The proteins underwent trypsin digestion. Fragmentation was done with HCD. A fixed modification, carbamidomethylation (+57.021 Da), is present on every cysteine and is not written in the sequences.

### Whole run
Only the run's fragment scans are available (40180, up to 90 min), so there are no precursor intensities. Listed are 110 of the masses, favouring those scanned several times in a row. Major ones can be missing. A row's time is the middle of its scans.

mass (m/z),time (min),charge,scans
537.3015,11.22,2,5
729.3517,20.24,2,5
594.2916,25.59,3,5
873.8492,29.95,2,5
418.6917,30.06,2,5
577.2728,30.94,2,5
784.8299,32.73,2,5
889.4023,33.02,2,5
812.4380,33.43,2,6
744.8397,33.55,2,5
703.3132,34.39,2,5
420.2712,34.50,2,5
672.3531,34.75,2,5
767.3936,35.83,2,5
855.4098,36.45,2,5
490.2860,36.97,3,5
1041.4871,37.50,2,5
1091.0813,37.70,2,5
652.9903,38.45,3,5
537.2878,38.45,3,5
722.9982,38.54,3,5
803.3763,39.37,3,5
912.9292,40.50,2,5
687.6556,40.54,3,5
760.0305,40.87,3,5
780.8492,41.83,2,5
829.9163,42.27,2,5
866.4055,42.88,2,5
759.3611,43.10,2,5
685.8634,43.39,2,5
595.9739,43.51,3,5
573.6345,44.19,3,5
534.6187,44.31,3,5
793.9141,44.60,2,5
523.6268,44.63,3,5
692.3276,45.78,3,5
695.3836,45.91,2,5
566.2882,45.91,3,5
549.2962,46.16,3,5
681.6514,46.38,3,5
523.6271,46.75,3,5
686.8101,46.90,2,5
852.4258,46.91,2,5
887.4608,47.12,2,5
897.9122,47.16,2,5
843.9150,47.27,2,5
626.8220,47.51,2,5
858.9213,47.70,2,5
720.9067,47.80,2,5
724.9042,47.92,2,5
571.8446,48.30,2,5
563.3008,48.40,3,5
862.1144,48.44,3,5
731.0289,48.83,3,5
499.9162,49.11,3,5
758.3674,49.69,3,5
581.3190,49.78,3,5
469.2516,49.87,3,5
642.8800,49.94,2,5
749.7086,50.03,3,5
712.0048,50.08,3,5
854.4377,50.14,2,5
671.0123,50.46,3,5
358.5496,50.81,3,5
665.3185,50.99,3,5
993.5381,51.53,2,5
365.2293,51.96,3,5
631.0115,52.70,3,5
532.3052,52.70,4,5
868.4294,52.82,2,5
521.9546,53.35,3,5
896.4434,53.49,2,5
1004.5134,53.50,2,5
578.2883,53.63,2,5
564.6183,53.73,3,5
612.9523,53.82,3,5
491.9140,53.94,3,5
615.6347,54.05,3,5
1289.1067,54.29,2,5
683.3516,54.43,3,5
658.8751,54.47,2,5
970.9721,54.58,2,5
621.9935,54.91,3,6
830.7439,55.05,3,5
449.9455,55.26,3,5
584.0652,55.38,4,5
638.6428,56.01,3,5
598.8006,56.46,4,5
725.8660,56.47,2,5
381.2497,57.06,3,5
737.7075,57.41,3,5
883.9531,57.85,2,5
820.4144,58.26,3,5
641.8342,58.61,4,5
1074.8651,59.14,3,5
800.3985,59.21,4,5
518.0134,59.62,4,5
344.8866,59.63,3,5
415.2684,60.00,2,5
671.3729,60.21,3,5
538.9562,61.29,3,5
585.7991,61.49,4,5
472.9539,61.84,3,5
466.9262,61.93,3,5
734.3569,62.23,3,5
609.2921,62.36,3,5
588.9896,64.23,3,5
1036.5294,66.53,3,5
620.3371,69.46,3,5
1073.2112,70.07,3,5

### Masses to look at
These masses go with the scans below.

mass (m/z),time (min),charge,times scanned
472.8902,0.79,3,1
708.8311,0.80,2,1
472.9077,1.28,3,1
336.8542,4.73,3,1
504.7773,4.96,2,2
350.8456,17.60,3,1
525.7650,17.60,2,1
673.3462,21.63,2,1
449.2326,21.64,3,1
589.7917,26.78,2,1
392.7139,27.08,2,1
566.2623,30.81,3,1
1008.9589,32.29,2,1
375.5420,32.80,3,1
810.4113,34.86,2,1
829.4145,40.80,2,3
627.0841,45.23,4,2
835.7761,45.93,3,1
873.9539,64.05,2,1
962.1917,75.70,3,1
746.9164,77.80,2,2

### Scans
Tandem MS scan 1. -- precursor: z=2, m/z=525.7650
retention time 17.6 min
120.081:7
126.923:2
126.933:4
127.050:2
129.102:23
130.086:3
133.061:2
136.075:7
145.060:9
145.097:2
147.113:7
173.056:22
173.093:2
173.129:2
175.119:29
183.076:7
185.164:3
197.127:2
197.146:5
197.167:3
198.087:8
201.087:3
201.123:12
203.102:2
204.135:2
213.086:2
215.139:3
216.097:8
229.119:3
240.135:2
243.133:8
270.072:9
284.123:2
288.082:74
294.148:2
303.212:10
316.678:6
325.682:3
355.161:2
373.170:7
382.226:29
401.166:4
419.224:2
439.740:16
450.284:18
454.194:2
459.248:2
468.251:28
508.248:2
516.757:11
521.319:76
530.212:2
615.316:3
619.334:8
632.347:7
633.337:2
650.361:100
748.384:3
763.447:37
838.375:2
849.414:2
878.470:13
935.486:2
Peak identities: 175.119 (y_1 +R), 303.212 (y_2 +K), 450.284 (y_3 +F), 521.319 (y_4 +A), 650.361 (y_5 +E), 325.682 (y_5^2+), 763.447 (y_6 +L), 382.226 (y_6^2+), 878.470 (y_7 +D), 439.740 (y_7^2+), 935.486 (y_8 +G), 468.251 (y_8^2+), 173.056 (b_2 +DG), 288.082 (b_3 +D), 401.166 (b_4 +L), 530.212 (b_5 +E), 632.347 (y_5-H2O), 633.337 (y_5-NH3), 316.678 (y_5-H2O^2+), 459.248 (y_8-H2O^2+), 270.072 (b_3-H2O), 145.060 (a_2), 373.170 (a_4), 516.757 (precursor-H2O^2+), 173.093 (internal-EA-CO), 183.076 (internal-EA-H2O), 201.087 (internal-EA), 201.123 (internal-DL-CO), 215.139 (internal-LE-CO), 229.119 (internal-DL), 243.133 (internal-LE), 120.081 (imm F)
Peptide candidates: {"DGDLEAFKR": 0.99}

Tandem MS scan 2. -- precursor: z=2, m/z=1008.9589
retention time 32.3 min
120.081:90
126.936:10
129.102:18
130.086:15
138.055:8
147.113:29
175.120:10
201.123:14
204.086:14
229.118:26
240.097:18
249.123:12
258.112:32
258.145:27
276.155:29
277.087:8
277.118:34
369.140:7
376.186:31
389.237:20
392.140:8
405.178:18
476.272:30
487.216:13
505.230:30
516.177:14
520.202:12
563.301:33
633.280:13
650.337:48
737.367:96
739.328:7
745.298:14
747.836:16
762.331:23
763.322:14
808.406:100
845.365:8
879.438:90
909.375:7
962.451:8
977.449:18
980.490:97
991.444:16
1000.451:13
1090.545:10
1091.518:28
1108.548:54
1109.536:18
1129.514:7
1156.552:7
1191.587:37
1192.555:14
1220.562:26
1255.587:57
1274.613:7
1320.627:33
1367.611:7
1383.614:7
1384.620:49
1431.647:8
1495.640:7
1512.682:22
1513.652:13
Peak identities: 147.113 (y_1 +K), 276.155 (y_2 +E), 389.237 (y_3 +L), 476.272 (y_4 +S), 563.301 (y_5 +S), 650.337 (y_6 +S), 737.367 (y_7 +S), 808.406 (y_8 +A), 879.438 (y_9 +A), 980.490 (y_10 +T), 1108.548 (y_11 +Q), 1255.587 (y_12 +M[Oxidation]), 1384.620 (y_13 +E), 1512.682 (y_14 +Q), 229.118 (b_2 +LD), 376.186 (b_3 +F), 505.230 (b_4 +E), 633.280 (b_5 +Q), 762.331 (b_6 +E), 909.375 (b_7 +M[Oxidation]), 129.102 (y_1-H2O), 130.086 (y_1-NH3), 258.145 (y_2-H2O), 1090.545 (y_11-H2O), 1091.518 (y_11-NH3), 1191.587 (y_12-CH4SO), 1320.627 (y_13-CH4SO), 1367.611 (y_13-NH3), 1495.640 (y_14-NH3), 747.836 (y_14-H2O^2+), 487.216 (b_4-H2O), 745.298 (b_6-NH3), 845.365 (b_7-CH4SO), 201.123 (a_2), 1000.451 (precursor-NH3^2+), 249.123 (internal-FE-CO), 277.087 (internal-EM[Oxidation]), 277.118 (internal-FE), 405.178 (internal-FEQ), 520.202 (internal-DFEQ), 120.081 (imm F)
Peptide candidates: {"LDFEQEM[Oxidation]QTAASSSSLEK": 0.99}

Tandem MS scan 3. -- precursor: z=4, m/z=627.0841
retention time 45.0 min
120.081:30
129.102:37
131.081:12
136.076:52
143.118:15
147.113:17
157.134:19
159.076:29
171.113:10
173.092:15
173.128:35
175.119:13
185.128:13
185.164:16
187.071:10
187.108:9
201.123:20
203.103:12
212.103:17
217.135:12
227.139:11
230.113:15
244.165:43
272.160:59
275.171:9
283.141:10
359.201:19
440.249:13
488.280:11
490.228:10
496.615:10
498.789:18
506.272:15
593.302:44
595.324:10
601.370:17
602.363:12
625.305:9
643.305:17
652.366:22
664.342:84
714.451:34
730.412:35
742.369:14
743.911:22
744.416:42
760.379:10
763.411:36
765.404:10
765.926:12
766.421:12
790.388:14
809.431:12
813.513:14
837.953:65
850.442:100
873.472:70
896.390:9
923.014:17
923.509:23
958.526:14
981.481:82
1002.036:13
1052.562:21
Peak identities: 147.113 (y_1 +K), 275.171 (y_3 +AG), 790.388 (y_8), 652.366 (y_13^2+), 730.412 (y_15^2+ +GV), 765.926 (y_16^2+ +A), 809.431 (y_17^2+ +S), 837.953 (y_18^2+ +G), 873.472 (y_19^2+ +A), 923.014 (y_20^2+ +V), 958.526 (y_21^2+ +A), 1002.036 (y_22^2+ +S), 1052.562 (y_23^2+ +T), 230.113 (b_3 +GAT), 760.379 (b_9), 129.102 (y_1-H2O), 187.108 (y_2-NH3), 212.103 (b_3-H2O), 283.141 (b_4-H2O), 643.305 (b_8-H2O), 742.369 (b_9-H2O), 272.160 (internal-TVA), 766.421 (y_16^2+ M+1), 923.509 (y_20^2+ M+1)
Peptide candidates: {"GATATTSAVAGSAGVGSLKKGEETVAGK": 0.99}

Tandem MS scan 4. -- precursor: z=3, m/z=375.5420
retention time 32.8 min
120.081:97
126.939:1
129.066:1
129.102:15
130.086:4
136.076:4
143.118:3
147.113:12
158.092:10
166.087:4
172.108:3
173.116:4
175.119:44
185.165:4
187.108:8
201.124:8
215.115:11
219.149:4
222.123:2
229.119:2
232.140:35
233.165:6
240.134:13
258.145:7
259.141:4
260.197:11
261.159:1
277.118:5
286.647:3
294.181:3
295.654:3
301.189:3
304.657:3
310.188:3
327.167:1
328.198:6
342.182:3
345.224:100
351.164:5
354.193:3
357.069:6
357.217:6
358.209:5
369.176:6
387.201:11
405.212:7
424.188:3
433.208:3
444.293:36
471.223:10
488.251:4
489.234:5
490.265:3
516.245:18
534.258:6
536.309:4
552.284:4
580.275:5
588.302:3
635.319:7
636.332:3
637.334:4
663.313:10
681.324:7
Peak identities: 175.119 (y_1 +R), 232.140 (y_2 +G), 345.224 (y_3 +L), 173.116 (y_3^2+), 444.293 (y_4 +V), 258.145 (b_2 +EK), 534.258 (b_4 +EF), 681.324 (b_5 +F), 158.092 (y_1-NH3), 215.115 (y_2-NH3), 328.198 (y_3-NH3), 240.134 (b_2-H2O), 369.176 (b_3-H2O), 516.245 (b_4-H2O), 663.313 (b_5-H2O), 277.118 (internal-EF), 387.201 (internal-KEF-H2O), 405.212 (internal-KEF), 424.188 (internal-EFF), 552.284 (internal-KEFF), 120.081 (imm F)
Peptide candidates: {"EKEFFVLGR": 0.99}

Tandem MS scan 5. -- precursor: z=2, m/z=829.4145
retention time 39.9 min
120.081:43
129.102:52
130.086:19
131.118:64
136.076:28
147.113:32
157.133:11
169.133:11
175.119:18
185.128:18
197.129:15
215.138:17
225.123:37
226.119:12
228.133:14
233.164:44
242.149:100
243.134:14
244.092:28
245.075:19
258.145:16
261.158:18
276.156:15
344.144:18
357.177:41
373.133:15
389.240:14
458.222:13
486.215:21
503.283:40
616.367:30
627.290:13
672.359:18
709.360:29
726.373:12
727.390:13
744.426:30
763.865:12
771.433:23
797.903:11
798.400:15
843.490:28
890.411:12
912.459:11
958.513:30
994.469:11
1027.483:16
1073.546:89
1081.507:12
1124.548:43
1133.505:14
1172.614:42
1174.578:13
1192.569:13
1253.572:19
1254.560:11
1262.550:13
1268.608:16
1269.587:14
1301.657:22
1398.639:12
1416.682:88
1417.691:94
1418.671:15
Peak identities: 147.113 (y_1 +K), 276.156 (y_2 +E), 389.240 (y_3 +L), 503.283 (y_4 +N), 616.367 (y_5 +L), 744.426 (y_6 +Q), 843.490 (y_7 +V), 958.513 (y_8 +D), 1073.546 (y_9 +D), 1172.614 (y_10 +V), 1301.657 (y_11 +E), 1416.682 (y_12 +D), 242.149 (b_2 +LQ), 357.177 (b_3 +D), 486.215 (b_4 +E), 1269.587 (b_11), 129.102 (y_1-H2O), 130.086 (y_1-NH3), 258.145 (y_2-H2O), 727.390 (y_6-NH3), 763.865 (y_13-H2O^2+), 225.123 (b_2-NH3), 458.222 (a_4), 215.138 (internal-LE-CO), 228.133 (internal-VQ), 243.134 (internal-LE), 244.092 (internal-QD), 245.075 (internal-DE), 344.144 (internal-DEV), 373.133 (internal-QDE), 1417.691 (y_12 M+1)
Peptide candidates: {"LQDEVDDVQLNLEK": 0.99}

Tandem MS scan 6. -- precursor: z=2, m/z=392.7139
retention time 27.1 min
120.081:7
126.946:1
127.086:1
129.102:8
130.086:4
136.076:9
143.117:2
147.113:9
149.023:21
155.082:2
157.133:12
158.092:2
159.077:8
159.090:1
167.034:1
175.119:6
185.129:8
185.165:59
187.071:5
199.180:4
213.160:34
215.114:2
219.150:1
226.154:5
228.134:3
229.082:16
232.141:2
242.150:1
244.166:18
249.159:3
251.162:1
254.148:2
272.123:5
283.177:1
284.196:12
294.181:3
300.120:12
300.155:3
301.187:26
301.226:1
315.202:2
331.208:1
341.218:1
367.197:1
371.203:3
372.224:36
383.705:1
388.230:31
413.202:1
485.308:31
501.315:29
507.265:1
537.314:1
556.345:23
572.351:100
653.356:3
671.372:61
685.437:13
Peak identities: 147.113 (y_1 +K), 244.166 (y_2 +P), 301.187 (y_3 +G), 372.224 (y_4 +A), 485.308 (y_5 +I), 556.345 (y_6 +A), 671.372 (y_7 +D), 229.082 (b_2 +[Acetyl]-AD), 300.120 (b_3 +A), 413.202 (b_4 +I), 129.102 (y_1-H2O), 130.086 (y_1-NH3), 226.154 (y_2-H2O), 283.177 (y_3-H2O), 653.356 (y_7-H2O), 272.123 (a_3), 383.705 (precursor-H2O^2+), 242.150 (internal-IAG), 300.155 (internal-DAI)
Peptide candidates: {"[Acetyl]-ADAIAGPK": 0.99}
Probable co-eluting peptide: VIAIGVGR/2 at m/z 392.76, with 175.119 (y_1), 213.160 (b_2), 232.141 (y_2), 284.196 (b_3), 331.208 (y_3), 388.230 (y_4), 501.315 (y_5), 572.351 (y_6), 685.437 (y_7)

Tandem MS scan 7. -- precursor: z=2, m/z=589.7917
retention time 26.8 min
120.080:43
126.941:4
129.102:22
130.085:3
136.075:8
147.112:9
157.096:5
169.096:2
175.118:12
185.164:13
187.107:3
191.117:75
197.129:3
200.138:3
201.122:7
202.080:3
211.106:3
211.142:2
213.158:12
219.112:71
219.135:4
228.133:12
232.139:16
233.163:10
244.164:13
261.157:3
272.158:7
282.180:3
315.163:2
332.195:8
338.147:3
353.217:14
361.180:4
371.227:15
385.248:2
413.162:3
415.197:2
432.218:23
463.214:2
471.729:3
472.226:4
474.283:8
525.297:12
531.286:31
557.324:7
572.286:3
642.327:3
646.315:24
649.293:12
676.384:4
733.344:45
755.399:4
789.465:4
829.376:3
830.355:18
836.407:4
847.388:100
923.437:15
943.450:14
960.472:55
Peak identities: 175.118 (y_1 +R), 232.139 (y_2 +G), 361.180 (y_3 +E), 432.218 (y_4 +A), 531.286 (y_5 +V), 646.315 (y_6 +D), 733.344 (y_7 +S), 847.388 (y_8 +N), 960.472 (y_9 +L), 219.112 (b_2 +AF), 332.195 (b_3 +L), 829.376 (y_8-H2O), 830.355 (y_8-NH3), 943.450 (y_9-NH3), 471.729 (y_9-H2O^2+), 472.226 (y_9-NH3^2+), 191.117 (a_2), 200.138 (internal-LN-CO), 202.080 (internal-NS), 228.133 (internal-LN), 233.163 (internal-FL-CO), 261.157 (internal-FL), 315.163 (internal-LNS), 120.080 (imm F)
Peptide candidates: {"AFLNSDVAEGR": 0.99}

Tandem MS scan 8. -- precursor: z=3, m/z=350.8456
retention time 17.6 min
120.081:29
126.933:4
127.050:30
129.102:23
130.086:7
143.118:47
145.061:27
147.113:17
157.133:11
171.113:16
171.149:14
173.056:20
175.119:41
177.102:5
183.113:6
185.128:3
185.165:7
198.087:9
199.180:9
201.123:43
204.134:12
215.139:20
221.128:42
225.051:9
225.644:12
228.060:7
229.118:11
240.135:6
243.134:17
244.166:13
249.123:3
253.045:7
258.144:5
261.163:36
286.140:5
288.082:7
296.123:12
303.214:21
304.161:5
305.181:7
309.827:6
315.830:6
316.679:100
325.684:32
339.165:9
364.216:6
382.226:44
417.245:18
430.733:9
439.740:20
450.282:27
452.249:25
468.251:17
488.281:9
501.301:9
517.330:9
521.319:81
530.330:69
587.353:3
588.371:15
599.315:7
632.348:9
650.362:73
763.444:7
The same neutral mass as scan 1, at another charge and at about the same time. Shared peaks include scan 1's y_3, y_4, y_5, y_5^2+, y_6, y_6^2+, y_7^2+ and y_8^2+.
Peak identities: 175.119 (y_1 +R), 303.214 (y_2 +K), 450.282 (y_3 +F), 225.644 (y_3^2+), 521.319 (y_4 +A), 261.163 (y_4^2+), 650.362 (y_5 +E), 325.684 (y_5^2+), 763.444 (y_6 +L), 382.226 (y_6^2+), 439.740 (y_7^2+ +D), 468.251 (y_8^2+ +G), 173.056 (b_2 +DG), 288.082 (b_3 +D), 632.348 (y_5-H2O), 316.679 (y_5-H2O^2+), 430.733 (y_7-H2O^2+), 145.061 (a_2), 201.123 (internal-DL-CO), 215.139 (internal-LE-CO), 229.118 (internal-DL), 243.134 (internal-LE), 286.140 (internal-GDL), 120.081 (imm F)
Peptide candidates: {"DGDLEAFKR": 0.99}

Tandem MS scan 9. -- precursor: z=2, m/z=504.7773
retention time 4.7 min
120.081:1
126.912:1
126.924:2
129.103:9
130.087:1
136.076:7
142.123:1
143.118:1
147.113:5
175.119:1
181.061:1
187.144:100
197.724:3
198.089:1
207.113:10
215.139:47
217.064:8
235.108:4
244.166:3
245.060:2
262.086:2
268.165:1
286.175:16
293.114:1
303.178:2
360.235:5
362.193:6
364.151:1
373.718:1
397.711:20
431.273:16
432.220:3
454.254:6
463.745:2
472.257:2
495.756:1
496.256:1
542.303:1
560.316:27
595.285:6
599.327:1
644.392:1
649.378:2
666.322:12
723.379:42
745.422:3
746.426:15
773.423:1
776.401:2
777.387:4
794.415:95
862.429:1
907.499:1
Peak identities: 147.113 (y_1 +K), 360.235 (y_3 +GR), 431.273 (y_4 +A), 560.316 (y_5 +E), 723.379 (y_6 +Y), 362.193 (y_6^2+), 794.415 (y_7 +A), 397.711 (y_7^2+), 907.499 (y_8 +L), 454.254 (y_8^2+), 215.139 (b_2 +TL), 286.175 (b_3 +A), 129.103 (y_1-H2O), 130.087 (y_1-NH3), 542.303 (y_5-H2O), 776.401 (y_7-H2O), 777.387 (y_7-NH3), 268.165 (b_3-H2O), 187.144 (a_2), 207.113 (internal-AY-CO), 235.108 (internal-AY), 293.114 (internal-YE), 364.151 (internal-AYE), 136.076 (imm Y)
Peptide candidates: {"TLAYEAGRK": 0.99}

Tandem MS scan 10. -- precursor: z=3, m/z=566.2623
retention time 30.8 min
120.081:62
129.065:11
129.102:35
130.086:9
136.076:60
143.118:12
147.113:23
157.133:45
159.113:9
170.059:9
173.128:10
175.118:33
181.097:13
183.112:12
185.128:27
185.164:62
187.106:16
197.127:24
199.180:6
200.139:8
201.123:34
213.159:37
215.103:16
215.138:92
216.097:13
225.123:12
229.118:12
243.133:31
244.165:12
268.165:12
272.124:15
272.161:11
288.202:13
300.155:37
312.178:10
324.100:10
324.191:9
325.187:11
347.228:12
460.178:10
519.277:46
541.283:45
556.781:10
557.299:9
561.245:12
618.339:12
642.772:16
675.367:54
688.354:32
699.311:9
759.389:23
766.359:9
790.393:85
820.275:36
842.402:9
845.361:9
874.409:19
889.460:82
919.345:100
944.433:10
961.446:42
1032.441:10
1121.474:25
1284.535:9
Peak identities: 175.118 (y_1 +R), 312.178 (y_2 +H), 541.283 (y_5 +GTA), 688.354 (y_6 +F), 759.389 (y_7 +A), 874.409 (y_8 +D), 961.446 (y_9 +S), 1121.474 (y_10 +C), 561.245 (y_10^2+), 1284.535 (y_11 +Y), 642.772 (y_11^2+), 699.311 (y_12^2+ +I), 185.128 (b_2 +LA), 300.155 (b_3 +D), 157.133 (a_2), 272.161 (a_3), 120.081 (imm F), 136.076 (imm Y)
Peptide candidates: {"LADIYCSDAFGTAHR": 0.99}
Probable co-eluting peptide: EIVDGVGDSLK/2 at m/z 566.30, with 147.113 (y_1), 243.133 (b_2), 347.228 (y_3), 519.277 (y_5), 675.367 (y_7), 790.393 (y_8), 889.460 (y_9)

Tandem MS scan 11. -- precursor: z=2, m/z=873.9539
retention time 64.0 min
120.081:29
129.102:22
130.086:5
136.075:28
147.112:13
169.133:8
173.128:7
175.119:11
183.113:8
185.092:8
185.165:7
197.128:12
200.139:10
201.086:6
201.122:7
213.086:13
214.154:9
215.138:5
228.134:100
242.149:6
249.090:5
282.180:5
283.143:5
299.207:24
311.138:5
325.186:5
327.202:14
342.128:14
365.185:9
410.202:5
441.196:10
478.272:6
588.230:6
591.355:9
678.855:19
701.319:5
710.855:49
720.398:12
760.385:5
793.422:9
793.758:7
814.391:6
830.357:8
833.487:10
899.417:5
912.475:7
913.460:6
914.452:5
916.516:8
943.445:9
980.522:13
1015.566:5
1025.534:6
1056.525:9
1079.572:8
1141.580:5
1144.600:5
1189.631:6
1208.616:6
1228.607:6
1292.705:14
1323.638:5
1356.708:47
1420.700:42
Peak identities: 147.112 (y_1 +K), 365.185 (y_3 +M[Oxidation]A), 478.272 (y_4 +I), 591.355 (y_5 +L), 720.398 (y_6 +E), 833.487 (y_7 +I), 980.522 (y_8 +M[Oxidation]), 1079.572 (y_9 +V), 1208.616 (y_10 +E), 1323.638 (y_11 +D), 1420.700 (y_12 +P), 710.855 (y_12^2+), 760.385 (y_13^2+ +V), 228.134 (b_3 +GGL), 327.202 (b_4 +V), 129.102 (y_1-H2O), 130.086 (y_1-NH3), 201.122 (y_2-NH3), 916.516 (y_8-CH4SO), 1356.708 (y_12-CH4SO), 678.855 (y_12-CH4SO^2+), 200.139 (a_3), 299.207 (a_4), 169.133 (internal-VP-CO), 185.092 (internal-PD-CO), 197.128 (internal-VP), 213.086 (internal-PD), 342.128 (internal-PDE), 441.196 (internal-VPDE), 588.230 (internal-PDEVM[Oxidation]), 701.319 (internal-PDEVM[Oxidation]I)
Peptide candidates: {"GGLVPDEVM[Oxidation]IELIM[Oxidation]AK": 0.99}

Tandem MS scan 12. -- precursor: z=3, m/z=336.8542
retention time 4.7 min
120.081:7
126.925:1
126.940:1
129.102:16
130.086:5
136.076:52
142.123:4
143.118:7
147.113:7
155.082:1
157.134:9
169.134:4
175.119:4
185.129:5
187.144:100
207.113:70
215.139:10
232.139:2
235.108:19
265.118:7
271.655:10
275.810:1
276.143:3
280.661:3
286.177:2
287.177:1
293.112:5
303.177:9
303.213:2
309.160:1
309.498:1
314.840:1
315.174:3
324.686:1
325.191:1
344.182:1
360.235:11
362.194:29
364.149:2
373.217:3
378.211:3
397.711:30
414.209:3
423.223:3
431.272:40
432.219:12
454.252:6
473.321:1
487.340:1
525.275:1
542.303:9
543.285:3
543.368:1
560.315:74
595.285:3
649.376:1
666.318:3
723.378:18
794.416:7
The same neutral mass as scan 9, in a different charge state and at about the same time. Recurring here: scan 9's y_3, y_4, y_5, y_6, y_6^2+, y_7, y_7^2+ and y_8^2+.
Peak identities: 147.113 (y_1 +K), 303.213 (y_2 +R), 360.235 (y_3 +G), 431.272 (y_4 +A), 560.315 (y_5 +E), 280.661 (y_5^2+), 723.378 (y_6 +Y), 362.194 (y_6^2+), 794.416 (y_7 +A), 397.711 (y_7^2+), 454.252 (y_8^2+ +L), 215.139 (b_2 +TL), 286.177 (b_3 +A), 129.102 (y_1-H2O), 130.086 (y_1-NH3), 542.303 (y_5-H2O), 543.285 (y_5-NH3), 271.655 (y_5-H2O^2+), 187.144 (a_2), 157.134 (internal-LA-CO), 185.129 (internal-LA), 207.113 (internal-AY-CO), 235.108 (internal-AY), 265.118 (internal-YE-CO), 293.112 (internal-YE), 364.149 (internal-AYE), 414.209 (internal-EAGR), 136.076 (imm Y)
Peptide candidates: {"TLAYEAGRK": 0.99}

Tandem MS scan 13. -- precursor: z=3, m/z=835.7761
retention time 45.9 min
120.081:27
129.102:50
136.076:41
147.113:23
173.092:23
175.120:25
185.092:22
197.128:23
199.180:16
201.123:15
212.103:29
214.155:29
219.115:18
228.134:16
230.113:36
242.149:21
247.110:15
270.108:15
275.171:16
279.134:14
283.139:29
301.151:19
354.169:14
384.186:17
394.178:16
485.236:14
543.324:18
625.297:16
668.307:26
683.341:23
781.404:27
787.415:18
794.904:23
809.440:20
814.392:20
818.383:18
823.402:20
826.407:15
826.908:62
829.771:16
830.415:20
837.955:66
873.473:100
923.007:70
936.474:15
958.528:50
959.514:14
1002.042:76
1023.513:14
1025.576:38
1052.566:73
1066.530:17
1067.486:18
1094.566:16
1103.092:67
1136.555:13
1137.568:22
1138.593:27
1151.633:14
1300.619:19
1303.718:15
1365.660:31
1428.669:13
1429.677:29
The same neutral mass as scan 3, at another charge. Recurring here: that scan's y_3, y_17^2+, y_18^2+, y_19^2+, y_20^2+, y_21^2+, y_22^2+ and y_23^2+.
Peak identities: 147.113 (y_1 +K), 275.171 (y_3 +AG), 1303.718 (y_13), 809.440 (y_17^2+), 837.955 (y_18^2+ +G), 873.473 (y_19^2+ +A), 923.007 (y_20^2+ +V), 958.528 (y_21^2+ +A), 1002.042 (y_22^2+ +S), 1052.566 (y_23^2+ +T), 1103.092 (y_24^2+ +T), 230.113 (b_3 +GAT), 301.151 (b_4 +A), 129.102 (y_1-H2O), 1094.566 (y_24-NH3^2+), 212.103 (b_3-H2O), 283.139 (b_4-H2O), 384.186 (b_5-H2O), 485.236 (b_6-H2O), 829.771 (precursor-H2O^3+), 173.092 (internal-AT), 201.123 (internal-SL), 228.134 (internal-VAG), 242.149 (internal-AVA)
Peptide candidates: {"GATATTSAVAGSAGVGSLKKGEETVAGK": 0.90}

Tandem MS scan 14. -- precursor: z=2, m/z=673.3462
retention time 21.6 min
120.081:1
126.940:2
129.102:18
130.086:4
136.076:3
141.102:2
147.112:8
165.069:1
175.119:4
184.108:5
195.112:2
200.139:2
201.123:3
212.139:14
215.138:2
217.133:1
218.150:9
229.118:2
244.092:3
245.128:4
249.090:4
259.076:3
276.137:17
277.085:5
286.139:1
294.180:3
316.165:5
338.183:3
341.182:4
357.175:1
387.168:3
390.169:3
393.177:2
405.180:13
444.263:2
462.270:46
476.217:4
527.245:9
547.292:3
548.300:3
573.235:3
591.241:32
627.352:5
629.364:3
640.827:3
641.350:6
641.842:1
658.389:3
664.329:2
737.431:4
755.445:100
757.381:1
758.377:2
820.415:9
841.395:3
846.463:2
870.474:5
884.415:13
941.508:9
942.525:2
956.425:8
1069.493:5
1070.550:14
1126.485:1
Peak identities: 147.112 (y_1 +K), 218.150 (y_2 +A), 462.270 (y_4 +PF), 658.389 (y_6 +PV), 755.445 (y_7 +P), 870.474 (y_8 +D), 941.508 (y_9 +A), 1070.550 (y_10 +E), 276.137 (b_2 +M[Oxidation]K), 405.180 (b_3 +E), 476.217 (b_4 +A), 591.241 (b_5 +D), 393.177 (b_7^2+ +PP), 884.415 (b_8 +V), 129.102 (y_1-H2O), 130.086 (y_1-NH3), 200.139 (y_2-H2O), 201.123 (y_2-NH3), 444.263 (y_4-H2O), 212.139 (b_2-CH4SO), 341.182 (b_3-CH4SO), 387.168 (b_3-H2O), 527.245 (b_5-CH4SO), 573.235 (b_5-H2O), 820.415 (b_8-CH4SO), 195.112 (internal-PP), 217.133 (internal-PF-CO), 245.128 (internal-PF), 294.180 (internal-PPV), 316.165 (internal-PFA), 120.081 (imm F)
Peptide candidates: {"M[Oxidation]KEADPPVPFAK": 0.99}

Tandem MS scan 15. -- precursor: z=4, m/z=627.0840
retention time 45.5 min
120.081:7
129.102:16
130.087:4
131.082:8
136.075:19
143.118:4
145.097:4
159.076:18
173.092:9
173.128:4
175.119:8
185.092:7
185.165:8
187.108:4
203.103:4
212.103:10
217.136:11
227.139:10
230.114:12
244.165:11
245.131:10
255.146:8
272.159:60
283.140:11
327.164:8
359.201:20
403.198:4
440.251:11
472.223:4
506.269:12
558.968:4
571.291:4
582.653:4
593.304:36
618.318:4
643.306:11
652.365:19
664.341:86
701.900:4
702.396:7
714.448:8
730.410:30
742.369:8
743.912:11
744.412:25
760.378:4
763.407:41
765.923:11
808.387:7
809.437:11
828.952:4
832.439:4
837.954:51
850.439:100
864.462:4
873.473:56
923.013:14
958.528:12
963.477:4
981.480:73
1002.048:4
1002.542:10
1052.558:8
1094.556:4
The same precursor as scan 3 and at about the same time. Recurring here: that scan's y_16^2+, y_17^2+, y_18^2+, y_19^2+, y_20^2+, y_21^2+, y_22^2+ and y_23^2+.
Peak identities: 652.365 (y_13^2+), 701.900 (y_14^2+ +V), 730.410 (y_15^2+ +G), 765.923 (y_16^2+ +A), 809.437 (y_17^2+ +S), 837.954 (y_18^2+ +G), 558.968 (y_18^3+), 873.473 (y_19^2+ +A), 582.653 (y_19^3+), 923.013 (y_20^2+ +V), 958.528 (y_21^2+ +A), 1002.048 (y_22^2+ +S), 1052.558 (y_23^2+ +T), 230.114 (b_3 +GAT), 760.378 (b_9), 129.102 (y_1-H2O), 130.087 (y_1-NH3), 187.108 (y_2-NH3), 828.952 (y_18-H2O^2+), 864.462 (y_19-H2O^2+), 212.103 (b_3-H2O), 283.140 (b_4-H2O), 643.306 (b_8-H2O), 742.369 (b_9-H2O), 272.159 (internal-TVA)
Peptide candidates: {"GATATTSAVAGSAGVGSLKKGEETVAGK": 0.90}

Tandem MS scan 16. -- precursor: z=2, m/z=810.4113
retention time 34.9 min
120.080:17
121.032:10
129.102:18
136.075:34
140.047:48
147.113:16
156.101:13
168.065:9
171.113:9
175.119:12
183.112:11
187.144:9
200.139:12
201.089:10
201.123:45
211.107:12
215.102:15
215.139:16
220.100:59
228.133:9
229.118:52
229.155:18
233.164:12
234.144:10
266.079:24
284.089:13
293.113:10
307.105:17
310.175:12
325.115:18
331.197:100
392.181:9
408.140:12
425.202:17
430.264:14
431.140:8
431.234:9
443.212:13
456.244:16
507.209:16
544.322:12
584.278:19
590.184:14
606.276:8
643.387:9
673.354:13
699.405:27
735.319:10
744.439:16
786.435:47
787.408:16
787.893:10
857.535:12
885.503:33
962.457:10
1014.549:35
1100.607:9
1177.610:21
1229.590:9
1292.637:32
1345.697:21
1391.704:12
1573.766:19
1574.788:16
Peak identities: 147.113 (y_1 +K), 234.144 (y_2 +S), 331.197 (y_3 +P), 430.264 (y_4 +V), 699.405 (y_7 +PTA), 786.435 (y_8 +S), 885.503 (y_9 +V), 1014.549 (y_10 +E), 1177.610 (y_11 +Y), 1292.637 (y_12 +D), 1391.704 (y_13 +V), 229.118 (b_2 +EV), 443.212 (b_4 +VD), 606.276 (b_5 +Y), 735.319 (b_6 +E), 129.102 (y_1-H2O), 211.107 (b_2-H2O), 310.175 (b_3-H2O), 425.202 (b_4-H2O), 201.123 (a_2), 171.113 (internal-AV), 215.102 (internal-VD), 293.113 (internal-YE), 392.181 (internal-YEV), 408.140 (internal-DYE), 507.209 (internal-VDYE), 136.075 (imm Y)
Peptide candidates: {"EVVDYEVSPTAVPSK": 0.99}

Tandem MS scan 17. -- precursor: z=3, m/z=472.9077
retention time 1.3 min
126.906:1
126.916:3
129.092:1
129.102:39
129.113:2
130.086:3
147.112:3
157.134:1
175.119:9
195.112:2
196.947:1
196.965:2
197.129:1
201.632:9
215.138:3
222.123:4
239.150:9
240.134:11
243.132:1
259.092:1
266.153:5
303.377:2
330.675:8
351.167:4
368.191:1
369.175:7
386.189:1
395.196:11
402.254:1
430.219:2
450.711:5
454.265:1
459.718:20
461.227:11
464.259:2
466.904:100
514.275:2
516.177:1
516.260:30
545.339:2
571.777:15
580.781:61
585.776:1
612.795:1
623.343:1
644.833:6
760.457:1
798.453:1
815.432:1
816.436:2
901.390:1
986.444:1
Peak identities: 175.119 (y_1 +R), 402.254 (y_3 +AR), 201.632 (y_3^2+), 266.153 (y_4^2+ +E), 330.675 (y_5^2+ +E), 395.196 (y_6^2+ +E), 459.718 (y_7^2+ +E), 516.260 (y_8^2+ +I), 580.781 (y_9^2+ +E), 644.833 (y_10^2+ +K), 430.219 (y_10^3+), 514.275 (y_4-NH3), 386.189 (y_6-H2O^2+), 450.711 (y_7-H2O^2+), 571.777 (y_9-H2O^2+), 239.150 (b_2-H2O), 240.134 (b_2-NH3), 368.191 (b_3-H2O), 369.175 (b_3-NH3), 612.795 (b_10-H2O^2+), 466.904 (precursor-H2O^3+), 215.138 (internal-EI-CO), 243.132 (internal-EI), 259.092 (internal-EE), 129.113 (imm R)
Peptide candidates: {"QKEIEEEEARR": 0.99}

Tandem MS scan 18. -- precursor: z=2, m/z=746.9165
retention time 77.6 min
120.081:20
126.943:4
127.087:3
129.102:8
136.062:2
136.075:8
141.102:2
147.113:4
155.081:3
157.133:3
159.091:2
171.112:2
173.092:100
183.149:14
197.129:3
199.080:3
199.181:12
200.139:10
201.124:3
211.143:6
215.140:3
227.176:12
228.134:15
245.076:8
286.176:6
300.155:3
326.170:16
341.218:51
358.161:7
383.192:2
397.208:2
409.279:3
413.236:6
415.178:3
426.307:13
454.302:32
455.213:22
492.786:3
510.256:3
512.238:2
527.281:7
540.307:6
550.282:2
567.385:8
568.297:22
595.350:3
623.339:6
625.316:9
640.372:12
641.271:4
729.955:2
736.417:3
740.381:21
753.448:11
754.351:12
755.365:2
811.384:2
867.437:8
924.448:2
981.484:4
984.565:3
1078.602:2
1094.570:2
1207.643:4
Peak identities: 173.092 (y_2 +GP), 286.176 (y_3 +L), 740.381 (y_7), 227.176 (b_2 +II), 341.218 (b_3 +N), 454.302 (b_4 +I), 567.385 (b_5 +I), 753.448 (b_7 +GE), 155.081 (y_2-H2O), 397.208 (y_4-H2O), 512.238 (y_5-H2O), 625.316 (y_6-H2O), 736.417 (b_7-NH3), 199.181 (a_2), 426.307 (a_4), 171.112 (internal-IG), 183.149 (internal-PI-CO), 200.139 (internal-IN-CO), 211.143 (internal-PI), 228.134 (internal-IN), 245.076 (internal-DE), 300.155 (internal-IGE), 326.170 (internal-PID), 358.161 (internal-IDE), 413.236 (internal-IIGE), 455.213 (internal-EPID), 568.297 (internal-PIDEL)
Peptide candidates: {"IINIIGEPIDELGP": 0.99}

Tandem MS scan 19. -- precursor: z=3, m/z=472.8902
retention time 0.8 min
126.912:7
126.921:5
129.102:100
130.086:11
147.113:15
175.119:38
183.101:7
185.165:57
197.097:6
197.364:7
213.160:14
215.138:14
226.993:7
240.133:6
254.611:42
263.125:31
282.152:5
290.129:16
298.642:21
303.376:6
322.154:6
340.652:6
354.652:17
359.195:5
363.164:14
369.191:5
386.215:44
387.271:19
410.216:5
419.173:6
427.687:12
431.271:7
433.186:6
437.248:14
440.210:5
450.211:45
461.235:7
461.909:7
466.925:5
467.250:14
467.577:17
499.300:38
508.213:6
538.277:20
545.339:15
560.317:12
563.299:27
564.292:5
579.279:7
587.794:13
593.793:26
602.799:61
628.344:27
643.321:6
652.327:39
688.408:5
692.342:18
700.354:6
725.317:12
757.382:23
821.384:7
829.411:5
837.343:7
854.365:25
Peak identities: 175.119 (y_1 +R), 322.154 (y_2 +M[Oxidation]), 450.211 (y_3 +Q), 563.299 (y_4 +I), 282.152 (y_4^2+), 692.342 (y_5 +E), 821.384 (y_6 +E), 410.216 (b_4), 263.125 (b_5^2+ +D), 298.642 (b_6^2+ +A), 725.317 (b_7 +E), 363.164 (b_7^2+), 854.365 (b_8 +E), 427.687 (b_8^2+), 386.215 (y_3-CH4SO), 433.186 (y_3-NH3), 499.300 (y_4-CH4SO), 628.344 (y_5-CH4SO), 757.382 (y_6-CH4SO), 197.097 (b_4-NH3^2+), 508.213 (b_5-NH3), 254.611 (b_5-NH3^2+), 290.129 (b_6-NH3^2+), 354.652 (b_7-NH3^2+), 837.343 (b_8-NH3), 419.173 (b_8-NH3^2+)
Peptide candidates: {"KGSHDAEEIQM[Oxidation]R": 0.99}

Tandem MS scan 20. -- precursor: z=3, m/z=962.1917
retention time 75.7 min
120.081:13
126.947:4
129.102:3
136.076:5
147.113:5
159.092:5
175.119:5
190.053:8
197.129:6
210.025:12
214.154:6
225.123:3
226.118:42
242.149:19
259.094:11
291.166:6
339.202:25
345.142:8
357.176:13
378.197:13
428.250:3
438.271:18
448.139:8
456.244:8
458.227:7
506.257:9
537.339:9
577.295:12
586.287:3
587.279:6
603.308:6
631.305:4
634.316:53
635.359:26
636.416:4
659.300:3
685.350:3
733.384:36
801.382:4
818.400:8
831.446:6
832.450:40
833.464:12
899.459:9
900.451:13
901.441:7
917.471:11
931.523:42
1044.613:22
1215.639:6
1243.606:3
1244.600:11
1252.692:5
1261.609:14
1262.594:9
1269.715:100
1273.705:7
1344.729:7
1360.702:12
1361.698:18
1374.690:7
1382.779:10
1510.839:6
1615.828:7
Peak identities: 147.113 (y_1 +K), 291.166 (y_3 +SG), 378.197 (y_4 +S), 506.257 (y_5 +Q), 577.295 (y_6 +A), 634.316 (y_7 +G), 733.384 (y_8 +V), 832.450 (y_9 +V), 931.523 (y_10 +V), 1044.613 (y_11 +I), 1269.715 (y_13 +PQ), 635.359 (y_13^2+), 242.149 (b_2 +LQ), 357.176 (b_3 +D), 456.244 (b_4 +V), 603.308 (b_5 +F), 818.400 (b_7 +NT), 917.471 (b_8 +V), 1261.609 (b_12), 1374.690 (b_13 +I), 1615.828 (b_15 +QL), 129.102 (y_1-H2O), 1252.692 (y_13-NH3), 225.123 (b_2-NH3), 586.287 (b_5-NH3), 801.382 (b_7-NH3), 899.459 (b_8-H2O), 900.451 (b_8-NH3), 214.154 (a_2), 428.250 (a_4), 226.118 (internal-PQ), 339.202 (internal-QLP), 345.142 (internal-GSEA), 438.271 (internal-PQIV), 537.339 (internal-PQIVV), 120.081 (imm F)
Peptide candidates: {"LQDVFNTVGSEAIQLPQIVVVGAQSSGK": 0.90}

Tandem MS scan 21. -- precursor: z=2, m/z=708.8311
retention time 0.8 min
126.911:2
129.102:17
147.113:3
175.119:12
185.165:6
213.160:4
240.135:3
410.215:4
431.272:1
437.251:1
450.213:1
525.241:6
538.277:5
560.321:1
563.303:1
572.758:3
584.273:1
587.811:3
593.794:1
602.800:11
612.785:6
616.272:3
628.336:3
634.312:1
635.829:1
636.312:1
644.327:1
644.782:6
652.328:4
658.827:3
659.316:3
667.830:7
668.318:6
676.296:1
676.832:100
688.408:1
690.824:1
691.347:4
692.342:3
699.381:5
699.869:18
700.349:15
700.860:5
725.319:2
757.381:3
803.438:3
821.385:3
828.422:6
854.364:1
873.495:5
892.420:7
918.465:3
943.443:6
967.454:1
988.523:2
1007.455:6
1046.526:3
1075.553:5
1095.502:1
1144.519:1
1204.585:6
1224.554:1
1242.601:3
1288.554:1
The same neutral mass as scan 19, in a different charge state and at about the same time. The peaks in common include that scan's b_4, b_7, b_8, y_1, y_3, y_4, y_5 and y_6.
Peak identities: 175.119 (y_1 +R), 450.213 (y_3 +QM[Oxidation]), 563.303 (y_4 +I), 692.342 (y_5 +E), 821.385 (y_6 +E), 892.420 (y_7 +A), 1007.455 (y_8 +D), 1144.519 (y_9 +H), 572.758 (y_9^2+), 616.272 (y_10^2+ +S), 1288.554 (y_11 +G), 644.782 (y_11^2+), 410.215 (b_4), 525.241 (b_5 +D), 725.319 (b_7 +AE), 854.364 (b_8 +E), 967.454 (b_9 +I), 1095.502 (b_10 +Q), 757.381 (y_6-CH4SO), 828.422 (y_7-CH4SO), 943.443 (y_8-CH4SO), 584.273 (y_10-CH4SO^2+), 612.785 (y_11-CH4SO^2+), 1224.554 (b_11-H2O), 676.832 (precursor-CH4SO^2+)
Peptide candidates: {"KGSHDAEEIQM[Oxidation]R": 0.99}

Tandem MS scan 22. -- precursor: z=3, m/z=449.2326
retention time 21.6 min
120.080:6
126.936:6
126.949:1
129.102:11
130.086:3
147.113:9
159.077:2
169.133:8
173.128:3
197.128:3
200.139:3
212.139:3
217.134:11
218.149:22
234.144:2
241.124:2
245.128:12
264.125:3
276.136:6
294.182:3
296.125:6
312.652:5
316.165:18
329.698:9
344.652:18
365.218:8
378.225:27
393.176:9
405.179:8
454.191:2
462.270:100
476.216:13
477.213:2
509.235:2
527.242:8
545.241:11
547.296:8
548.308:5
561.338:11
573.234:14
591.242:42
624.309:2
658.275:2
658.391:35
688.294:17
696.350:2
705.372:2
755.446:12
The same neutral mass as scan 14, in a different charge state and at about the same time. Recurring here: that scan's b_4, b_5, b_7^2+, y_1, y_2, y_4, y_6 and y_7.
Peak identities: 147.113 (y_1 +K), 218.149 (y_2 +A), 365.218 (y_3 +F), 462.270 (y_4 +P), 561.338 (y_5 +V), 658.391 (y_6 +P), 329.698 (y_6^2+), 755.446 (y_7 +P), 378.225 (y_7^2+), 276.136 (b_2 +M[Oxidation]K), 405.179 (b_3 +E), 476.216 (b_4 +A), 591.242 (b_5 +D), 296.125 (b_5^2+), 688.294 (b_6 +P), 344.652 (b_6^2+), 393.176 (b_7^2+ +P), 129.102 (y_1-H2O), 130.086 (y_1-NH3), 200.139 (y_2-H2O), 212.139 (b_2-CH4SO), 527.242 (b_5-CH4SO), 573.234 (b_5-H2O), 169.133 (internal-PV-CO), 197.128 (internal-PV), 217.134 (internal-PF-CO), 245.128 (internal-PF), 294.182 (internal-PPV), 316.165 (internal-PFA), 120.080 (imm F)
Peptide candidates: {"M[Oxidation]KEADPPVPFAK": 0.99}

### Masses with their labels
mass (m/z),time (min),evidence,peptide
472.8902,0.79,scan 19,KGSHDAEEIQM[Oxidation]R
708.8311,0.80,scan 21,KGSHDAEEIQM[Oxidation]R
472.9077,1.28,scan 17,QKEIEEEEARR
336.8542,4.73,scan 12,TLAYEAGRK
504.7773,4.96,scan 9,TLAYEAGRK
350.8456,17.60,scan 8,DGDLEAFKR
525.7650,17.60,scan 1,DGDLEAFKR
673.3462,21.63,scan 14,M[Oxidation]KEADPPVPFAK
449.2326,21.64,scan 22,M[Oxidation]KEADPPVPFAK
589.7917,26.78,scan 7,AFLNSDVAEGR
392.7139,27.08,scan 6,[Acetyl]-ADAIAGPK
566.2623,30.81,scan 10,LADIYCSDAFGTAHR
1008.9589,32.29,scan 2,LDFEQEM[Oxidation]QTAASSSSLEK
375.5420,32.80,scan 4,EKEFFVLGR
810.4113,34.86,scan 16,EVVDYEVSPTAVPSK
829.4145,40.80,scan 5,LQDEVDDVQLNLEK
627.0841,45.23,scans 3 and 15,GATATTSAVAGSAGVGSLKKGEETVAGK
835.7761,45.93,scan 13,GATATTSAVAGSAGVGSLKKGEETVAGK
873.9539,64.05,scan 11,GGLVPDEVM[Oxidation]IELIM[Oxidation]AK
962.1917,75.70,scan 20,LQDVFNTVGSEAIQLPQIVVVGAQSSGK
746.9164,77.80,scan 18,IINIIGEPIDELGP